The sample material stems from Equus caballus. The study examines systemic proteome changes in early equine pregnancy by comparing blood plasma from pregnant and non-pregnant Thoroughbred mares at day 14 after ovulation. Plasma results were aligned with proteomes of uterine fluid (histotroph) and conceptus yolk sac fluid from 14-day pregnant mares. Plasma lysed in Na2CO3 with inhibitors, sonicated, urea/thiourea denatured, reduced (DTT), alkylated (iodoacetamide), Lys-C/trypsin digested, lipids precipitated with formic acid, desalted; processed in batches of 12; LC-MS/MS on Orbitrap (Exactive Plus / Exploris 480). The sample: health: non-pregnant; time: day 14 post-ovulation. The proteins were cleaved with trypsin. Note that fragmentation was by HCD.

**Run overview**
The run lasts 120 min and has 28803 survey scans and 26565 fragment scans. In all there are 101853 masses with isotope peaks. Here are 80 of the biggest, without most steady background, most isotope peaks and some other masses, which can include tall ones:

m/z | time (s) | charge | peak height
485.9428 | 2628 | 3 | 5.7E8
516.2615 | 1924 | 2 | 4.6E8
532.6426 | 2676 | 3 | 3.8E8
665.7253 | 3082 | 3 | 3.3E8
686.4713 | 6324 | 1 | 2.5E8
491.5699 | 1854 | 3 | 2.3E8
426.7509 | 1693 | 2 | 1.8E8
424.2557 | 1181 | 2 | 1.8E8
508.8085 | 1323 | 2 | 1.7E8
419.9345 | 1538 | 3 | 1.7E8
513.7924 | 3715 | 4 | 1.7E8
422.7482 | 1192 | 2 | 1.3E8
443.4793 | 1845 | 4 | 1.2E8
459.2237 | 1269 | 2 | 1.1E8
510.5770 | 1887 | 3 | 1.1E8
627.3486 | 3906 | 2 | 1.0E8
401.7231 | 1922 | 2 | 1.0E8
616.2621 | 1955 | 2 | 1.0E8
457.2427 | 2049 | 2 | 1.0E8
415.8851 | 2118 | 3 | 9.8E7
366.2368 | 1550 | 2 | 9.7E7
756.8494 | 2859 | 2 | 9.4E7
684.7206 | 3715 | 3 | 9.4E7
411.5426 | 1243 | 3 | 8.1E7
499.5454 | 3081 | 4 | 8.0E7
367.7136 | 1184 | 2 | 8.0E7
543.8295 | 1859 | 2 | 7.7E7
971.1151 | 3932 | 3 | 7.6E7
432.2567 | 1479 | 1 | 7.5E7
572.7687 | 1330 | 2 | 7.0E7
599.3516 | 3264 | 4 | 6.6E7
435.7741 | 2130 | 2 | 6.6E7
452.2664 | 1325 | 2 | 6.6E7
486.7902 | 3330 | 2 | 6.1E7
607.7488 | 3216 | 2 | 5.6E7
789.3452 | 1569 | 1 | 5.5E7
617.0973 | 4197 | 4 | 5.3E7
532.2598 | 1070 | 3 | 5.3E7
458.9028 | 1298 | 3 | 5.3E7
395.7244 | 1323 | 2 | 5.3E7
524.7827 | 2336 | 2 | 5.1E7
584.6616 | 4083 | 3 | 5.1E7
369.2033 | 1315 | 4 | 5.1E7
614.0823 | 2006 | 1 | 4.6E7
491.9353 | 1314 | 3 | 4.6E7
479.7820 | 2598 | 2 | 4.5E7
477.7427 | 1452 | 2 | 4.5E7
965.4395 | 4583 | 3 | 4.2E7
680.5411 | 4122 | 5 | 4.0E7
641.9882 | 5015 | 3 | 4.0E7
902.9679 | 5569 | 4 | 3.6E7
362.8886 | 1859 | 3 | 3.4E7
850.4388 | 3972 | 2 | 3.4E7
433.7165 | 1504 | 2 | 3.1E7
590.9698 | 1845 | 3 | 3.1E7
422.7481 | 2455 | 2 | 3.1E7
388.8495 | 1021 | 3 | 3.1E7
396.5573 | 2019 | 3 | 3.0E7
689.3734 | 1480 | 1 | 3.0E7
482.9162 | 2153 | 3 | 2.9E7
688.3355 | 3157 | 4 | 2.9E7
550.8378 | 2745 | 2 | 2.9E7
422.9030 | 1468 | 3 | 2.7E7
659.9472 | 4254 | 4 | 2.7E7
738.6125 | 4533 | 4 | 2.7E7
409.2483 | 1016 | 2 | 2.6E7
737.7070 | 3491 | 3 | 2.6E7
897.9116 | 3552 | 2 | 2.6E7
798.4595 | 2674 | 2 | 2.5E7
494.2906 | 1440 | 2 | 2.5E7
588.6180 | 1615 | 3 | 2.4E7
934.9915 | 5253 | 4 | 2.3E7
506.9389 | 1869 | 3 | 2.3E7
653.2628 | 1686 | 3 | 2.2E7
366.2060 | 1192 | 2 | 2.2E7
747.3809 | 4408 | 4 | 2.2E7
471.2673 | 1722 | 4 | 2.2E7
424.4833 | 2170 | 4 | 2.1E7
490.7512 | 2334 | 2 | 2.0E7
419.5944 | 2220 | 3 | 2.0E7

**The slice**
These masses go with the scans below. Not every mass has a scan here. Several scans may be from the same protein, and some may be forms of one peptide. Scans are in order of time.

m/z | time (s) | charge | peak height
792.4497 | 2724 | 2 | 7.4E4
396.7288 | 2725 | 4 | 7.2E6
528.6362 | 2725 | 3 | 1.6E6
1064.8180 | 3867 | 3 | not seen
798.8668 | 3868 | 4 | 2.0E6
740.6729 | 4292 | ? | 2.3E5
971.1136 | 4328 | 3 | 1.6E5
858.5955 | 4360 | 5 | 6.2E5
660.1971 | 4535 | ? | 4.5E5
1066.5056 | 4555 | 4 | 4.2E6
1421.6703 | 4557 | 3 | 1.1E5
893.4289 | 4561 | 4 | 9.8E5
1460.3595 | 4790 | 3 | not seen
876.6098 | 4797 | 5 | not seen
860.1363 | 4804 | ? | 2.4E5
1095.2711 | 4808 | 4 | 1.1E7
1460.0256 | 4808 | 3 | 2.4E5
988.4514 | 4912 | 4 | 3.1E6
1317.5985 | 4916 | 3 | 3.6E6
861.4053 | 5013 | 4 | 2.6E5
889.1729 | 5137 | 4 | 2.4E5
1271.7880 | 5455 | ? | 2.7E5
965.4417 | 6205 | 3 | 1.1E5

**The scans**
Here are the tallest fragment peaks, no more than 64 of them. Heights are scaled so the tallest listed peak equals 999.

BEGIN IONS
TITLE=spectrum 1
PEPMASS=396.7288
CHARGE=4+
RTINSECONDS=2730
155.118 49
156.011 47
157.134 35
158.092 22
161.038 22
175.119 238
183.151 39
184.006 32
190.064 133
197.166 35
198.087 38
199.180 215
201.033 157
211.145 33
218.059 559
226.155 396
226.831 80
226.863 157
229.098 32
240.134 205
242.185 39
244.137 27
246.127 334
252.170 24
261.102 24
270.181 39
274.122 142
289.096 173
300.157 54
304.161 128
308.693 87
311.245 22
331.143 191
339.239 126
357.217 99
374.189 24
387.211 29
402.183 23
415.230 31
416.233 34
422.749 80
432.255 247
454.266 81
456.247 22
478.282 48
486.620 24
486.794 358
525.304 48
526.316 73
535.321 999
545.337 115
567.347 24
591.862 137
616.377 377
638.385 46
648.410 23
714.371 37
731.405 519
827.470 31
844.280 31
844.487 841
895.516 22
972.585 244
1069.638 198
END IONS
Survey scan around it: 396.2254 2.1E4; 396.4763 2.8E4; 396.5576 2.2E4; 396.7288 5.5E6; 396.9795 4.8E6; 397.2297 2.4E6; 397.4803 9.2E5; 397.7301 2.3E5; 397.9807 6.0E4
Putative peptide: AGC[+57.0215]LIPKLDALKER, 99%
Protein: a variant or close relative of Albumin (ALB, P35747)
Annotated peaks:
y1-NH3	158.09
y1	175.12
int IP-CO	183.15
int GC[+57.0215]-CO	190.06
int IP	211.15
int GC[+57.0215]	218.06
int PK	226.16
int KL	242.19
int C[+57.0215]L-CO	246.13
a3	261.10
int C[+57.0215]L	274.12
b3	289.10
int LDA	300.16
y2	304.16
y5++	308.69
int GC[+57.0215]L	331.14
int IPK	339.24
y9+++	357.22
b4	402.18
y3-NH3	415.23
y7++	422.75
y3	432.26
int PKLD	454.27
y8-NH3++	478.28
y8++	486.79
int PKLDA	525.30
y9-H2O++	526.32
y9++	535.32
y4	545.34
y10++	591.86
y5	616.38
int PKLDAL	638.39
y11++	648.41
y6-NH3	714.37
y6	731.41
y7-NH3	827.47
y7	844.49
y8	972.59
y9	1069.64

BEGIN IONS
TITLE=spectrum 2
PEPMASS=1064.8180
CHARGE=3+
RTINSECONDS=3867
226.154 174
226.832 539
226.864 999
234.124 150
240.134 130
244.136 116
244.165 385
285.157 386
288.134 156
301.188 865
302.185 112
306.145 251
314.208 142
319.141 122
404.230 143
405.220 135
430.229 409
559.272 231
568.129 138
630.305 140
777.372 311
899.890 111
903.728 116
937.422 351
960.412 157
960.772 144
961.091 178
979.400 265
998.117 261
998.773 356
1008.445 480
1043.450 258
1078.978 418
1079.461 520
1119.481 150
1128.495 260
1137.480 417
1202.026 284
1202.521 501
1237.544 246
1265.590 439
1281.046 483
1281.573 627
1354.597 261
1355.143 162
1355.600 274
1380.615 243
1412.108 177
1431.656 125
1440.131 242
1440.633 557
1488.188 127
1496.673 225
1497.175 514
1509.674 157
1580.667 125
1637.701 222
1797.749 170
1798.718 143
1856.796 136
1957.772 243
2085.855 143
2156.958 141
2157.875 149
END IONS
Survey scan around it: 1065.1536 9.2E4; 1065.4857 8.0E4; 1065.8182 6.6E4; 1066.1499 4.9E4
Putative peptide: TVLGNFSAFVAKC[+57.0215]C[+57.0215]GAEDKEAC[+57.0215]FAEEGPK, 99%
Protein: a variant or close relative of Albumin (ALB, P35747)
Annotated peaks:
y2-H2O	226.15
y2	244.17
int LGN	285.16
int FSA-H2O	288.13
y3	301.19
int FSA	306.15
b3	314.21
int GNF	319.14
y4	430.23
y5	559.27
y6	630.31
y7	777.37
y8	937.42
y17++	979.40
y27+++	998.12
y9	1008.45
y18++	1043.45
y10-H2O	1119.48
y20++	1128.50
y10	1137.48
y21++	1202.03
y21++ isotope	1202.52
y22++	1237.54
y11	1265.59
y23++	1281.05
y24++	1354.60
y12	1380.62
y26++	1440.13
y26++ isotope	1440.63
y27++	1496.67
y27++ isotope	1497.18
y13	1509.67
y14	1580.67
y15	1637.70
y16	1797.75
y17	1957.77
y18	2085.86

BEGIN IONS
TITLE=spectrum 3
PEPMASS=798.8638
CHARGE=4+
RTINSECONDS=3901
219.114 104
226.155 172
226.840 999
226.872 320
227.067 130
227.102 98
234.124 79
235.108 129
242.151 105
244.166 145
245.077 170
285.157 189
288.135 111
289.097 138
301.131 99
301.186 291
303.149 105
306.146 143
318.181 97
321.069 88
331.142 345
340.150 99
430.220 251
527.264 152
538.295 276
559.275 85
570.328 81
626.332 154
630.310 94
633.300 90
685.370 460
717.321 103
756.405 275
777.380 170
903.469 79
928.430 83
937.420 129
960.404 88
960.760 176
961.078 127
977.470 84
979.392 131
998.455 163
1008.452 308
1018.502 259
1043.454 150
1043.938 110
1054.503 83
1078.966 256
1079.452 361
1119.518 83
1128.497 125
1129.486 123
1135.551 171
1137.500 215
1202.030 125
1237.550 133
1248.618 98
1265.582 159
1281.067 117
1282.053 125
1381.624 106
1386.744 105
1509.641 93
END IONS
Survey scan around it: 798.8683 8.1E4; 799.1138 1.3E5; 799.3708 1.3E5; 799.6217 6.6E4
Same neutral mass as scan 2, at another charge. Recurring here: that scan's y11, y13, y17++, y18++, y20++, y21++, y22++ and y23++.
Putative peptide: TVLGNFSAFVAKC[+57.0215]C[+57.0215]GAEDKEAC[+57.0215]FAEEGPK, 99%
Protein: a variant or close relative of Albumin (ALB, P35747)
Annotated peaks:
y2-H2O	226.16
y2	244.17
int LGN	285.16
int FSA-H2O	288.14
int C[+57.0215]GA	289.10
y3	301.19
int FSA	306.15
int AFV	318.18
y5	559.28
y6	630.31
y11++	633.30
y7	777.38
y8	937.42
y26+++	960.40
y17++	979.39
y9	1008.45
y18++	1043.45
y19++	1078.97
b21-H2O++	1119.52
y20++	1128.50
y10	1137.50
y21++	1202.03
y22++	1237.55
y11	1265.58
y23++	1281.07
b23++	1282.05
y13	1509.64

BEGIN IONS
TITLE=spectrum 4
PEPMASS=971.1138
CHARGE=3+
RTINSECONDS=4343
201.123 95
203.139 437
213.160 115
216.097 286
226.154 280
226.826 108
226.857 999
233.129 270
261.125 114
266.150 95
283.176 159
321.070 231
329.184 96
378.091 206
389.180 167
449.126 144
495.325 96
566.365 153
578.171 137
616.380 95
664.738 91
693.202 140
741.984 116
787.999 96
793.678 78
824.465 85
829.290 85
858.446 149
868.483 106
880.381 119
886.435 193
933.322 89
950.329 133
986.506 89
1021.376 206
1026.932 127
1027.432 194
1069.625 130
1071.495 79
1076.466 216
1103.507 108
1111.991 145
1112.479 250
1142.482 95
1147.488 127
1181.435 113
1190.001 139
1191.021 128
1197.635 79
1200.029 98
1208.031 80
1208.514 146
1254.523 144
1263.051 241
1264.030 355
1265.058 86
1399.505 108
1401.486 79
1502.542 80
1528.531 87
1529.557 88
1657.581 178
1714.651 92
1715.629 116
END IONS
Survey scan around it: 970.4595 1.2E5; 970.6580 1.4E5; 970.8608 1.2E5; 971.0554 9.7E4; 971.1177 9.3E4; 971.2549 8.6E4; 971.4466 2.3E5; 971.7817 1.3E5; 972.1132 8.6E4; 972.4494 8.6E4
Putative peptide: C[+57.0215]C[+57.0215]GAEDKEAC[+57.0215]FAEEGPKLVASSQLALA, 99%
Protein: a variant or close relative of Albumin (ALB, P35747)
Annotated peaks:
y2	203.14
int GPK	283.18
b2	321.07
int KEA	329.18
b3	378.09
b4	449.13
b5	578.17
b11++	664.74
b6	693.20
b14++	829.29
b8-NH3	933.32
b8	950.33
b9	1021.38
b18++	1026.93
b18++ isotope	1027.43
b19++	1076.47
b20++	1111.99
b22-H2O++	1190.00
b23-NH3++	1254.52
b23++	1263.05
b12	1399.51
b13	1528.53
b14	1657.58

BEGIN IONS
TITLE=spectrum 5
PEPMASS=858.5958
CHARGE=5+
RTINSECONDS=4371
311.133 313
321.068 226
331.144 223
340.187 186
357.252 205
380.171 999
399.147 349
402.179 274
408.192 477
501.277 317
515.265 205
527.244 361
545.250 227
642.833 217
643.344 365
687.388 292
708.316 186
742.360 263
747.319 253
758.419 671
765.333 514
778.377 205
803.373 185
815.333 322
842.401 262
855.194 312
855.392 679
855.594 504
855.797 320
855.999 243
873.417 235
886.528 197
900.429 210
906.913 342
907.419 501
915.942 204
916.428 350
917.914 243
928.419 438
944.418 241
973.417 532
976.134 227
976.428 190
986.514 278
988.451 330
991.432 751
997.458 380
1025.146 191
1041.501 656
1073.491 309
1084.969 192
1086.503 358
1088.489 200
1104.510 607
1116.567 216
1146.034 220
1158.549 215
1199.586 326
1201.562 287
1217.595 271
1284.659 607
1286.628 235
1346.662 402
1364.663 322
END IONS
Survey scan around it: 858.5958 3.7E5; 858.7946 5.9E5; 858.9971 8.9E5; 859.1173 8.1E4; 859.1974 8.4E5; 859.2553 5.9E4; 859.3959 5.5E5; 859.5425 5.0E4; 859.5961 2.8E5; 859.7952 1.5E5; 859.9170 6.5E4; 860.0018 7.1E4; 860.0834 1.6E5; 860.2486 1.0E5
Putative peptide: HPYFYGPELLFHAEEYKADFTEC[+57.0215]C[+57.0215]PADDKAGC[+57.0215]LIPK, 90%
Protein: a variant or close relative of Albumin (ALB, P35747)
Annotated peaks:
int C[+57.0215]C[+57.0215]	321.07
int GC[+57.0215]L	331.14
int PEL	340.19
y3	357.25
b3-H2O	380.17
int PADD	399.15
int AGC[+57.0215]L	402.18
int PYF	408.19
y9++	501.28
b4-H2O	527.24
b4	545.25
y12++	642.83
y6	687.39
b5	708.32
b12-H2O++	742.36
b6-H2O	747.32
y7	758.42
b6	765.33
b14-H2O++	842.40
parent-NH3^5	855.19
parent-NH3^5 isotope	855.39
parent-NH3^5 2nd isotope	855.59
parent-NH3^5 3rd isotope	855.80
y8	886.53
b15-H2O++	906.91
b15-H2O++ isotope	907.42
b15++	915.94
y16++	917.91
b8-H2O	973.42
b16-H2O++	988.45
b8	991.43
b16++	997.46
b9-H2O	1086.50
b9	1104.51
y10	1116.57
b19-NH3++	1146.03
b10-H2O	1199.59
b10	1217.60
y12	1284.66
b11-H2O	1346.66
b11	1364.66

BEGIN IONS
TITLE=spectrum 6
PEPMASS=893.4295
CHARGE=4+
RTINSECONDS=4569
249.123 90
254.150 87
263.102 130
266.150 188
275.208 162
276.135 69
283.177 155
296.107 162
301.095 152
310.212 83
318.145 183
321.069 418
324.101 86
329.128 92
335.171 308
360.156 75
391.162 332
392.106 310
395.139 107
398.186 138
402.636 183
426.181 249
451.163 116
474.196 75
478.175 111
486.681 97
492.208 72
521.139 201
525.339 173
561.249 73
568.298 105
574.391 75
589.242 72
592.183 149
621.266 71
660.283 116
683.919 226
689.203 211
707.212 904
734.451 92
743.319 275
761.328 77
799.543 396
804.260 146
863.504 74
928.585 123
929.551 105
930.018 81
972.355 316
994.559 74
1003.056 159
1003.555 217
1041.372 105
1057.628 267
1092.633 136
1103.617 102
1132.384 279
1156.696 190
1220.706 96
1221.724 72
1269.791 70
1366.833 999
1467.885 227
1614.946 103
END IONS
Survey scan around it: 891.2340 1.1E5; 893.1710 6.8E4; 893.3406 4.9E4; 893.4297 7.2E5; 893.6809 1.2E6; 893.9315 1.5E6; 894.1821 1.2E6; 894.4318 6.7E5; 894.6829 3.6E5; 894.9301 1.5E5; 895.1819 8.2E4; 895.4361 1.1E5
Putative peptide: C[+57.0215]C[+57.0215]AEADPPAC[+57.0215]YATVFDQFTPLVEEPKSLVKK, 99%
Protein: a variant or close relative of Albumin (ALB, P35747)
Annotated peaks:
int FT	249.12
int FD	263.10
int PPA	266.15
y2	275.21
int QF	276.14
int C[+57.0215]Y-CO	296.11
int PLV	310.21
b2	321.07
int C[+57.0215]Y	324.10
int PAC[+57.0215]	329.13
int FDQ	391.16
b3	392.11
int AC[+57.0215]Y	395.14
int PPAC[+57.0215]	426.18
int DQFT	492.21
int PKSLV	525.34
int PLVEE	568.30
y5	574.39
int PPAC[+57.0215]Y	589.24
b5	592.18
int PPAC[+57.0215]YA	660.28
y12++	683.92
b6-H2O	689.20
b6	707.21
y13++	734.45
y7	799.54
b7	804.26
y8	928.59
b9	972.36
y17++	1003.06
y17++ isotope	1003.56
y9	1057.63
b10	1132.38
y10	1156.70
y11	1269.79
y12	1366.83
y13	1467.89
y14	1614.95

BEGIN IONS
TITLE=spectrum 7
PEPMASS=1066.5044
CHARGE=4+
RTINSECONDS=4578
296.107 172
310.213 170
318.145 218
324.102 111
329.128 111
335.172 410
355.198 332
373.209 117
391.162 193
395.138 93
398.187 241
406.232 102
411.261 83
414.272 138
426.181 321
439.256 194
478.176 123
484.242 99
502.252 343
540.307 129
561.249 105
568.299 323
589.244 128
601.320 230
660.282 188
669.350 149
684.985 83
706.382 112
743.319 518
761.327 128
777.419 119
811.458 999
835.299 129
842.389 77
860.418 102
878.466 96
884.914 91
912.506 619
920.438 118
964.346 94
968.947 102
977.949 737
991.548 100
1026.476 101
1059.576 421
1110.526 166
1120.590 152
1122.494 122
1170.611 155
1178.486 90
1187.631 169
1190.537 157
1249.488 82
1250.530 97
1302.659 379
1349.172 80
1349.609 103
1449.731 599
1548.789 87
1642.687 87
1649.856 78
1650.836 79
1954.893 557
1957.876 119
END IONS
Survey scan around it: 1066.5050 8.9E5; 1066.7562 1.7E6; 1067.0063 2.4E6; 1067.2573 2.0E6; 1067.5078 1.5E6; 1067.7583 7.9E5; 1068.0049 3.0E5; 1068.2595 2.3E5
Putative peptide: IAKTYEATLEKC[+57.0215]C[+57.0215]AEADPPAC[+57.0215]YATVFDQFTPLVEEPK, 99%
Protein: a variant or close relative of Albumin (ALB, P35747)
Annotated peaks:
int C[+57.0215]Y-CO	296.11
int PLV	310.21
int C[+57.0215]Y	324.10
int PAC[+57.0215]	329.13
y3-H2O	355.20
y3	373.21
int FDQ	391.16
int AC[+57.0215]Y	395.14
y7++	406.23
int TPLV	411.26
b4	414.27
int PPAC[+57.0215]	426.18
int PLVE	439.26
y4-H2O	484.24
y4	502.25
int PLVEE	568.30
int PPAC[+57.0215]Y	589.24
y5	601.32
int PPAC[+57.0215]YA	660.28
b6	706.38
b7	777.42
y7	811.46
b8	878.47
b15++	884.91
y8	912.51
b16++	920.44
b17-H2O++	968.95
b17++	977.95
b9	991.55
b18++	1026.48
y9	1059.58
b20++	1110.53
b10	1120.59
y10-NH3	1170.61
y10	1187.63
b21++	1190.54
y11	1302.66
b24-NH3++	1349.61
y12	1449.73
y13	1548.79
y14	1649.86
b17	1954.89

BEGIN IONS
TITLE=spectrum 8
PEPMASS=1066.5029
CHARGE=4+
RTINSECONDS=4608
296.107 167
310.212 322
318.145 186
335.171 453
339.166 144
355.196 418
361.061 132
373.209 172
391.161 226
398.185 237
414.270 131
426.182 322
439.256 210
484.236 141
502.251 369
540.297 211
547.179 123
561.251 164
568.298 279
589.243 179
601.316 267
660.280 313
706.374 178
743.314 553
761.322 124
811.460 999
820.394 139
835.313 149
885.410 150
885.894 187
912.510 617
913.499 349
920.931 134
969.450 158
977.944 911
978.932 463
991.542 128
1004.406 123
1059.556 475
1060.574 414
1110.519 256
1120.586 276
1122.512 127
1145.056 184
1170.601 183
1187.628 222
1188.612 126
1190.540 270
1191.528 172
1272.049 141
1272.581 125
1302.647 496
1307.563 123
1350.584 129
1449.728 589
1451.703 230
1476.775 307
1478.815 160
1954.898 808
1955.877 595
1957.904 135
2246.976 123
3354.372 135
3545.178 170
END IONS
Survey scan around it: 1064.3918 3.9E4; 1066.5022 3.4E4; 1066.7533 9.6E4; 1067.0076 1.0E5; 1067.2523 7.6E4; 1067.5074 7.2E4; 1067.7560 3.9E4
The same precursor as scan 7. The peaks in common include that scan's y4, y5, y7, y8, y9, y10, y11 and y12.
Putative peptide: IAKTYEATLEKC[+57.0215]C[+57.0215]AEADPPAC[+57.0215]YATVFDQFTPLVEEPK, 99%
Protein: a variant or close relative of Albumin (ALB, P35747)
Annotated peaks:
int PLV	310.21
y3-H2O	355.20
y3	373.21
int FDQ	391.16
b4	414.27
int PPAC[+57.0215]	426.18
int PLVE	439.26
y4-H2O	484.24
y4	502.25
int PLVEE	568.30
int PPAC[+57.0215]Y	589.24
y5	601.32
int PPAC[+57.0215]YA	660.28
b6	706.37
y7	811.46
b14++	820.39
y8	912.51
b17-NH3++	969.45
b17++	977.94
b9	991.54
y9	1059.56
b20++	1110.52
b10	1120.59
y10-NH3	1170.60
y10	1187.63
b21++	1190.54
b22++	1272.05
y11	1302.65
b23++	1307.56
y12	1449.73
b17	1954.90

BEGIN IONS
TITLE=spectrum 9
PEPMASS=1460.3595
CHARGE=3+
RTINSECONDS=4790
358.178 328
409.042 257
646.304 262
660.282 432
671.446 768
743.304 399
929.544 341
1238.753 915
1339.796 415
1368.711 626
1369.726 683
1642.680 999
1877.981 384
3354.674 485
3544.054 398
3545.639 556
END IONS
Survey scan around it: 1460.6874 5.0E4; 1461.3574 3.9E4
Putative peptide: TYEATLEKC[+57.0215]C[+57.0215]AEADPPAC[+57.0215]YATVFDQFTPLVEEPKSLVK with an M+1 precursor, 60%; else anything else, 40%
Protein: a variant or close relative of Albumin (ALB, P35747), if the peptide is right
Annotated peaks:
int PPAC[+57.0215]YA	660.28
y6	671.45
y8	929.54
y11	1238.75
y12	1339.80
y24++	1368.71
b14	1642.68

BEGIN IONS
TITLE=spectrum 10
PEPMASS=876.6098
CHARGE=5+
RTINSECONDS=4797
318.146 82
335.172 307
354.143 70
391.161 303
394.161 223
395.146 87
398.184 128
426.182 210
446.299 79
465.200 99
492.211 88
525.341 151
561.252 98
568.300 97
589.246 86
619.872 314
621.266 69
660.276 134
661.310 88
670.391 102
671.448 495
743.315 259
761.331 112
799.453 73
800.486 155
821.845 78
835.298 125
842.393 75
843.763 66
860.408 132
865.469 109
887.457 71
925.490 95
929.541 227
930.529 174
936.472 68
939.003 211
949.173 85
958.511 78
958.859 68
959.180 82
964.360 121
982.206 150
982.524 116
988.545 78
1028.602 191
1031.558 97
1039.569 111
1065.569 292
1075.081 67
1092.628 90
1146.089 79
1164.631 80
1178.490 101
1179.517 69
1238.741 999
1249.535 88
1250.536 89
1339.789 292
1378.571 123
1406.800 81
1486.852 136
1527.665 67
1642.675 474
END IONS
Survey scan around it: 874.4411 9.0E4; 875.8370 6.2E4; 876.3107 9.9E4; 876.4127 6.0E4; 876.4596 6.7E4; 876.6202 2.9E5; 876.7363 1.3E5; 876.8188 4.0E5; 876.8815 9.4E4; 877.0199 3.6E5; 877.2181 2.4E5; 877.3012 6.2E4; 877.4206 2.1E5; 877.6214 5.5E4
Putative peptide: TYEATLEKC[+57.0215]C[+57.0215]AEADPPAC[+57.0215]YATVFDQFTPLVEEPKSLVK with an M+1 precursor, 85%; else TYEATLEKC[+57.0215]C[+57.0215]AEADPPAC[+57.0215]YATVFDQ[+0.9840]FTPLVEEPKSLVK, 5%
A deamidated peptide is hard to tell from a heavier isotope of the unmodified one.
Protein: a variant or close relative of Albumin (ALB, P35747)
Annotated peaks (best match):
int FDQ	391.16
b3	394.16
int PPAC[+57.0215]	426.18
y4	446.30
b4	465.20
int DQFT	492.21
int PKSLV	525.34
int PLVEE	568.30
int PPAC[+57.0215]Y	589.25
y11++	619.87
y12++	670.39
y6	671.45
y14-NH3++	799.45
y7	800.49
b14++	821.85
y15++	865.47
y8	929.54
b8	936.47
y16++	939.00
y17++	988.55
y9	1028.60
y19-H2O++	1065.57
y11	1238.74
y12	1339.79
y13	1486.85
b13	1527.67
b14	1642.68

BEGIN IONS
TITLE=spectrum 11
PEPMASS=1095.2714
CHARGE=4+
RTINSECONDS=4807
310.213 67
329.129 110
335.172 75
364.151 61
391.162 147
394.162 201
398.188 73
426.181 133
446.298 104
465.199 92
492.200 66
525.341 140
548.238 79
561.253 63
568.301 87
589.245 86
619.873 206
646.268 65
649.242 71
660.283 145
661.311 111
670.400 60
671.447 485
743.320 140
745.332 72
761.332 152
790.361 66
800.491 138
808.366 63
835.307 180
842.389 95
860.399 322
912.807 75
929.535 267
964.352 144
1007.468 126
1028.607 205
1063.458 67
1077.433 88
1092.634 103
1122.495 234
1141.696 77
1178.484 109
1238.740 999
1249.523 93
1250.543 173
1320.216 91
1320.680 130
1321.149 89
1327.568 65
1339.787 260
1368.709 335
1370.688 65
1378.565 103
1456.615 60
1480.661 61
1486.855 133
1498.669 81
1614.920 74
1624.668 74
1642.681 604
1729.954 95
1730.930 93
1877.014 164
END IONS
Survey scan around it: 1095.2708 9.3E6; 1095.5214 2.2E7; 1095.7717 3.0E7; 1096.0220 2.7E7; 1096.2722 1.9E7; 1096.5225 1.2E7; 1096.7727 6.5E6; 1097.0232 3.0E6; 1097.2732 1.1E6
Putative peptide: TYEATLEKC[+57.0215]C[+57.0215]AEADPPAC[+57.0215]YATVFDQFTPLVEEPKSLVK, 90%
Protein: a variant or close relative of Albumin (ALB, P35747)
Annotated peaks:
int PLV	310.21
int PAC[+57.0215]	329.13
int YEA	364.15
int FDQ	391.16
b3	394.16
int PPAC[+57.0215]	426.18
y4	446.30
b4	465.20
int PKSLV	525.34
b5-H2O	548.24
int PLVEE	568.30
int PPAC[+57.0215]Y	589.25
y11++	619.87
int PPAC[+57.0215]YA	660.28
y12++	670.40
y6	671.45
b7-H2O	790.36
y7	800.49
y24+++	912.81
y8	929.54
y9	1028.61
y10	1141.70
y11	1238.74
b11	1327.57
y12	1339.79
y24++	1368.71
b12	1456.62
y13	1486.86
y14	1614.92
b14-H2O	1624.67
b14	1642.68
y15	1729.95
y16	1877.01

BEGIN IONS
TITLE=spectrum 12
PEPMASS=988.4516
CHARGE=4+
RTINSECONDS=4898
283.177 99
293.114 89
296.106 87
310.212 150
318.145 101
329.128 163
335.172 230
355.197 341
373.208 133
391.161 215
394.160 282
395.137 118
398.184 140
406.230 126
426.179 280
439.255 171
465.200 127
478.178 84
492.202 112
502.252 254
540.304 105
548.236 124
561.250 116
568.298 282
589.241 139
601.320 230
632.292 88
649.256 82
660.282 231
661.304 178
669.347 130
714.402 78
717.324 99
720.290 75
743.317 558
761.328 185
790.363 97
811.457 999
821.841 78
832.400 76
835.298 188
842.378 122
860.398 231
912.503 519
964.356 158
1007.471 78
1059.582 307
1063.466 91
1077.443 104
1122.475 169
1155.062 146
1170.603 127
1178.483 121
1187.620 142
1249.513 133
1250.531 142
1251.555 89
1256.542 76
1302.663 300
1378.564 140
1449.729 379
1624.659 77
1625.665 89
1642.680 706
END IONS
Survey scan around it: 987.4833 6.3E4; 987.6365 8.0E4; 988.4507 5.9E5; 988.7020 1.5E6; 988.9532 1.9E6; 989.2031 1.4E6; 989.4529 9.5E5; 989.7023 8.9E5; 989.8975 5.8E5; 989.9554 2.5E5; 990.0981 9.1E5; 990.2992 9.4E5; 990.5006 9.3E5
Compared with scan 8, the neutral mass is about 312.21 Da lighter. Shared peaks include that scan's y3, y4, y5, y7, y8, y10, y11 and y12. Shifted by that mass, divided by the ion's charge: that scan's b6 to 394.16 (b3 here), b17 to 1642.68 (b14 here), b17++ to 821.84 (b14++ here).
Putative peptide: TYEATLEKC[+57.0215]C[+57.0215]AEADPPAC[+57.0215]YATVFDQFTPLVEEPK, 90%
Protein: a variant or close relative of Albumin (ALB, P35747)
Annotated peaks:
int YE	293.11
int PLV	310.21
int PAC[+57.0215]	329.13
y3-H2O	355.20
y3	373.21
int FDQ	391.16
b3	394.16
int AC[+57.0215]Y	395.14
y7++	406.23
int PPAC[+57.0215]	426.18
int PLVE	439.26
b4	465.20
y4	502.25
b5-H2O	548.24
int PLVEE	568.30
int PPAC[+57.0215]Y	589.24
y5	601.32
int PPAC[+57.0215]YA	660.28
y6	714.40
b12-NH3++	720.29
b7-H2O	790.36
y7	811.46
b14++	821.84
y8	912.50
y9	1059.58
y20++	1155.06
y10-NH3	1170.60
y10	1187.62
b22++	1251.56
b10	1256.54
y11	1302.66
y12	1449.73
b14-H2O	1624.66
b14-NH3	1625.67
b14	1642.68

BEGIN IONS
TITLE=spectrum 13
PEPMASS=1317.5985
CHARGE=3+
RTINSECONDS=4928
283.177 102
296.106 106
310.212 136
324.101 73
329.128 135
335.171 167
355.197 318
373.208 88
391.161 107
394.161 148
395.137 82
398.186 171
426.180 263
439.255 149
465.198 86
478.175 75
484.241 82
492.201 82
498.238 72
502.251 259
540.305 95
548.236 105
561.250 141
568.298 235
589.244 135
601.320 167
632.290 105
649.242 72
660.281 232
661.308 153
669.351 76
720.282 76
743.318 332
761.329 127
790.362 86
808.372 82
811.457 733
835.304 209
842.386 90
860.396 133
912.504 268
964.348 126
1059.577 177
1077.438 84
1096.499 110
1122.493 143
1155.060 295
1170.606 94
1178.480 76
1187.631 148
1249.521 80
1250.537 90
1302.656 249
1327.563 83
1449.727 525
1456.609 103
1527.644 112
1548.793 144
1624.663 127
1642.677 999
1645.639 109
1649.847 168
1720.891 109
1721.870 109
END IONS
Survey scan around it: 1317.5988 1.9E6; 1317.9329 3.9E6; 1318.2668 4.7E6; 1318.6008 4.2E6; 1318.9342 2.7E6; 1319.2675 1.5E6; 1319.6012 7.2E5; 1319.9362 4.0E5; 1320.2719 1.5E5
The same neutral mass as scan 12, in a different charge state. Recurring here: that scan's y5, y7, y8, y9, y10, y11, y12 and y20++.
Putative peptide: TYEATLEKC[+57.0215]C[+57.0215]AEADPPAC[+57.0215]YATVFDQFTPLVEEPK, 99%
Protein: a variant or close relative of Albumin (ALB, P35747)
Annotated peaks:
int C[+57.0215]Y-CO	296.11
int PLV	310.21
int C[+57.0215]Y	324.10
int PAC[+57.0215]	329.13
y3-H2O	355.20
y3	373.21
int FDQ	391.16
b3	394.16
int AC[+57.0215]Y	395.14
int PPAC[+57.0215]	426.18
int PLVE	439.26
b4	465.20
y4-H2O	484.24
y4	502.25
b5-H2O	548.24
int PLVEE	568.30
int PPAC[+57.0215]Y	589.24
y5	601.32
int PPAC[+57.0215]YA	660.28
b7-H2O	790.36
b7	808.37
y7	811.46
y8	912.50
y9	1059.58
b9	1096.50
y20++	1155.06
y10-NH3	1170.61
y10	1187.63
y11	1302.66
b11	1327.56
y12	1449.73
b12	1456.61
b13	1527.64
y13	1548.79
b14-H2O	1624.66
b14	1642.68
y14	1649.85
y15	1720.89

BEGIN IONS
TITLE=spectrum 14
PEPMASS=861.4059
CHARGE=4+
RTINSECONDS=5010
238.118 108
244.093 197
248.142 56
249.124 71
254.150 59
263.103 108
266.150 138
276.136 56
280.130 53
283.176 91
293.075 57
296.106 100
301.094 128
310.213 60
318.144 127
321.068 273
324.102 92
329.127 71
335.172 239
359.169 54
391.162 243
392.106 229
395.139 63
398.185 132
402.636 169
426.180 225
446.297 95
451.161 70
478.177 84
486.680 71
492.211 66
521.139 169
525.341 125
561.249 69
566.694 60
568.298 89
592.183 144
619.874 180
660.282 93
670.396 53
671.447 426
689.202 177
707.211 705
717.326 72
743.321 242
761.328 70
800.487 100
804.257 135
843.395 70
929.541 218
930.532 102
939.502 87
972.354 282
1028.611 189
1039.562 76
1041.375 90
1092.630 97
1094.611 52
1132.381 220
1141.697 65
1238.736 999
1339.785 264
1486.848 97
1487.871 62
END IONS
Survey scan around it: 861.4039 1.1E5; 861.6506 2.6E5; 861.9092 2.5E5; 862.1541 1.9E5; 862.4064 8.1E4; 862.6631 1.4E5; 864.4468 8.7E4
Relative to scan 6, the neutral mass is about 128.09 Da lighter. Recurring here: that scan's b2, b3, b5, b6, b7, b9 and b10. Moved by the same mass: that scan's y5 to 446.30 (y4 here), y7 to 671.45 (y6 here), y8 to 800.49 (y7 here), y9 to 929.54 (y8 here), y10 to 1028.61 (y9 here).
Putative peptide: C[+57.0215]C[+57.0215]AEADPPAC[+57.0215]YATVFDQFTPLVEEPKSLVK, 99%
Protein: a variant or close relative of Albumin (ALB, P35747)
Annotated peaks:
int DQ	244.09
int FT	249.12
int FD	263.10
int PPA	266.15
int QF	276.14
a2	293.08
int C[+57.0215]Y-CO	296.11
int PLV	310.21
b2	321.07
int C[+57.0215]Y	324.10
int PAC[+57.0215]	329.13
int FDQ	391.16
b3	392.11
int AC[+57.0215]Y	395.14
int PPAC[+57.0215]	426.18
y4	446.30
int DQFT	492.21
int PKSLV	525.34
int PLVEE	568.30
b5	592.18
y11++	619.87
int PPAC[+57.0215]YA	660.28
y12++	670.40
y6	671.45
b6-H2O	689.20
b6	707.21
y7	800.49
b7	804.26
y8	929.54
b9	972.35
y9	1028.61
b10	1132.38
y10	1141.70
y11	1238.74
y12	1339.79
y13	1486.85

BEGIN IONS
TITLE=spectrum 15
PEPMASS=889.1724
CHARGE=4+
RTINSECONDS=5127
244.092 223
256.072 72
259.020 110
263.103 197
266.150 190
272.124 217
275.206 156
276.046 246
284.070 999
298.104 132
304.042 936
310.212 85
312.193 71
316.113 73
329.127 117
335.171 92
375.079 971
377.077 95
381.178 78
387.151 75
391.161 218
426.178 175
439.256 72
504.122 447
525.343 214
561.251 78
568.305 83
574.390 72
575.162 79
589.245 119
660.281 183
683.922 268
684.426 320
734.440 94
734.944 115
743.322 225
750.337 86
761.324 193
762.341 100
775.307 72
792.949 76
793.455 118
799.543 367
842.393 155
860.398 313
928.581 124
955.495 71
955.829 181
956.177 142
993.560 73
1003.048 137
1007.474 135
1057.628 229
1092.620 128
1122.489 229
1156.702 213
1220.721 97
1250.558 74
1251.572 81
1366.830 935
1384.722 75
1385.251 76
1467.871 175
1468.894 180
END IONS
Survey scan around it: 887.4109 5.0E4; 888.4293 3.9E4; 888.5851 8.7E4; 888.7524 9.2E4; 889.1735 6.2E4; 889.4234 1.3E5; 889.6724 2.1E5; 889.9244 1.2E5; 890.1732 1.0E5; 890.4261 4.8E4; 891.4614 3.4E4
Putative peptide: C[+39.9949]C[+57.0215]AEADPPAC[+57.0215]YATVFDQFTPLVEEPKSLVKK, 40%; else anything else, 60%
Protein: a variant or close relative of Albumin (ALB, P35747), if the peptide is right
Annotated peaks:
int DQ	244.09
int FD	263.10
int PPA	266.15
int AEA	272.12
y2	275.21
a2	276.05
int EAD-H2O	298.10
b2	304.04
int PLV	310.21
int TPL	312.19
int EAD	316.11
int PAC[+57.0215]	329.13
b3	375.08
int ADPP	381.18
int AEAD	387.15
int FDQ	391.16
int PPAC[+57.0215]	426.18
int PLVE	439.26
b4	504.12
int PKSLV	525.34
y5	574.39
b5	575.16
int PPAC[+57.0215]Y	589.25
int PPAC[+57.0215]YA	660.28
y12++	683.92
y12++ isotope	684.43
y13++	734.44
y13++ isotope	734.94
y7	799.54
y8	928.58
y25+++	955.50
y25+++ isotope	955.83
y17++	1003.05
y9	1057.63
y10	1156.70
y12	1366.83
y13	1467.87

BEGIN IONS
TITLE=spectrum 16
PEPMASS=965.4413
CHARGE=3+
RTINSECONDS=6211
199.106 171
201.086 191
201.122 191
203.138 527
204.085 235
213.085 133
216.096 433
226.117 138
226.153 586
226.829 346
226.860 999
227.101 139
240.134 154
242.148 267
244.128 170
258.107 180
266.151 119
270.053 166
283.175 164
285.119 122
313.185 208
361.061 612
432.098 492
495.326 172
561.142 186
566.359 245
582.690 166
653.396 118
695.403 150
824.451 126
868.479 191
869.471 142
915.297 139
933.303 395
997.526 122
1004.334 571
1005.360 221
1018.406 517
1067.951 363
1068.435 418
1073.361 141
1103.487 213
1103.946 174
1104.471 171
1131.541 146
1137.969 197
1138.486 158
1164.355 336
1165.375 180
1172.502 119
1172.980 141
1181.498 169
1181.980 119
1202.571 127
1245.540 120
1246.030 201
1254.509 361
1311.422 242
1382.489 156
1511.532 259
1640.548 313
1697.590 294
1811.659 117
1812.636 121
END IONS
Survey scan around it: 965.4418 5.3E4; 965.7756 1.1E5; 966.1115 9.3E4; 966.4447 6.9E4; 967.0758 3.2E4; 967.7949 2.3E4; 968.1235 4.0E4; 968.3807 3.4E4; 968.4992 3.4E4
Relative to scan 4, this peptide measures about 17.02 Da lighter. The peaks in common include that scan's y2. Shifted by that mass: scan 4's b4 to 432.10, b5 to 561.14, b8 to 933.30, b12 to 1382.49, b13 to 1511.53.
Putative peptide: C[+39.9949]C[+57.0215]GAEDKEAC[+57.0215]FAEEGPKLVASSQLALA, 75%; else anything else, 25%
Protein: a variant or close relative of Albumin (ALB, P35747), if the peptide is right
Annotated peaks:
int AE	201.09
y2	203.14
int SQ	216.10
int PK	226.15
int QL	242.15
int DK	244.13
int GAE	258.11
int GPK	283.18
int QLA	313.19
b3	361.06
b4	432.10
b5	561.14
b10++	582.69
b8-H2O	915.30
b8	933.30
b9	1004.33
b18++	1018.41
b19++	1067.95
b20++	1103.49
b21-H2O++	1137.97
b21-NH3++	1138.49
b10	1164.36
b22-H2O++	1181.50
b22-NH3++	1181.98
b23-H2O++	1245.54
b23-NH3++	1246.03
b23++	1254.51
b11	1311.42
b12	1382.49
b13	1511.53
b14	1640.55
b15	1697.59

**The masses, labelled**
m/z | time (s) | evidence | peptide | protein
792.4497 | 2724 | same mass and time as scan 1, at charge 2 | AGC[+57.0215]LIPKLDALKER | a variant or close relative of ALB
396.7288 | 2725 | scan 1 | AGC[+57.0215]LIPKLDALKER | a variant or close relative of ALB
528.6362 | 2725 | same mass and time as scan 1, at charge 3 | AGC[+57.0215]LIPKLDALKER | a variant or close relative of ALB
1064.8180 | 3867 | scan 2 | TVLGNFSAFVAKC[+57.0215]C[+57.0215]GAEDKEAC[+57.0215]FAEEGPK | a variant or close relative of ALB
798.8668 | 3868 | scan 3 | TVLGNFSAFVAKC[+57.0215]C[+57.0215]GAEDKEAC[+57.0215]FAEEGPK | a variant or close relative of ALB
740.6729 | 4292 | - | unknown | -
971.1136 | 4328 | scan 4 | C[+57.0215]C[+57.0215]GAEDKEAC[+57.0215]FAEEGPKLVASSQLALA | a variant or close relative of ALB
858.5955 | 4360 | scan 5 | HPYFYGPELLFHAEEYKADFTEC[+57.0215]C[+57.0215]PADDKAGC[+57.0215]LIPK | a variant or close relative of ALB
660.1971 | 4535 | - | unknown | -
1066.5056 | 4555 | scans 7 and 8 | IAKTYEATLEKC[+57.0215]C[+57.0215]AEADPPAC[+57.0215]YATVFDQFTPLVEEPK | a variant or close relative of ALB
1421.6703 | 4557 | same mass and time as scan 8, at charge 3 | IAKTYEATLEKC[+57.0215]C[+57.0215]AEADPPAC[+57.0215]YATVFDQFTPLVEEPK | a variant or close relative of ALB
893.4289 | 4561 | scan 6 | C[+57.0215]C[+57.0215]AEADPPAC[+57.0215]YATVFDQFTPLVEEPKSLVKK | a variant or close relative of ALB
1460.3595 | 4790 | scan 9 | TYEATLEKC[+57.0215]C[+57.0215]AEADPPAC[+57.0215]YATVFDQFTPLVEEPKSLVK with an M+1 precursor (uncertain) | a variant or close relative of ALB, if the peptide is right
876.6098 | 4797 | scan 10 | TYEATLEKC[+57.0215]C[+57.0215]AEADPPAC[+57.0215]YATVFDQFTPLVEEPKSLVK with an M+1 precursor | a variant or close relative of ALB
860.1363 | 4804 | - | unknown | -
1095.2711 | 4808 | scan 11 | TYEATLEKC[+57.0215]C[+57.0215]AEADPPAC[+57.0215]YATVFDQFTPLVEEPKSLVK | a variant or close relative of ALB
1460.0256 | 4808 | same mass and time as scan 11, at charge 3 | TYEATLEKC[+57.0215]C[+57.0215]AEADPPAC[+57.0215]YATVFDQFTPLVEEPKSLVK | a variant or close relative of ALB
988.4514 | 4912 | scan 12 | TYEATLEKC[+57.0215]C[+57.0215]AEADPPAC[+57.0215]YATVFDQFTPLVEEPK | a variant or close relative of ALB
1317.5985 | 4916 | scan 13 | TYEATLEKC[+57.0215]C[+57.0215]AEADPPAC[+57.0215]YATVFDQFTPLVEEPK | a variant or close relative of ALB
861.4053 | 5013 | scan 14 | C[+57.0215]C[+57.0215]AEADPPAC[+57.0215]YATVFDQFTPLVEEPKSLVK | a variant or close relative of ALB
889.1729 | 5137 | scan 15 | C[+39.9949]C[+57.0215]AEADPPAC[+57.0215]YATVFDQFTPLVEEPKSLVKK (only a guess) | a variant or close relative of ALB, if the peptide is right
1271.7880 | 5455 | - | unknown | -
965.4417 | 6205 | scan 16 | C[+39.9949]C[+57.0215]GAEDKEAC[+57.0215]FAEEGPKLVASSQLALA (uncertain) | a variant or close relative of ALB, if the peptide is right

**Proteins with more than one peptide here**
- Scans 1, 2, 3, 4, 5, 6, 7, 8, 10, 11, 12, 13 and 14: 9 peptides of Albumin (ALB, P35747) or of its close relatives. Scans 9, 15 and 16 may belong here too.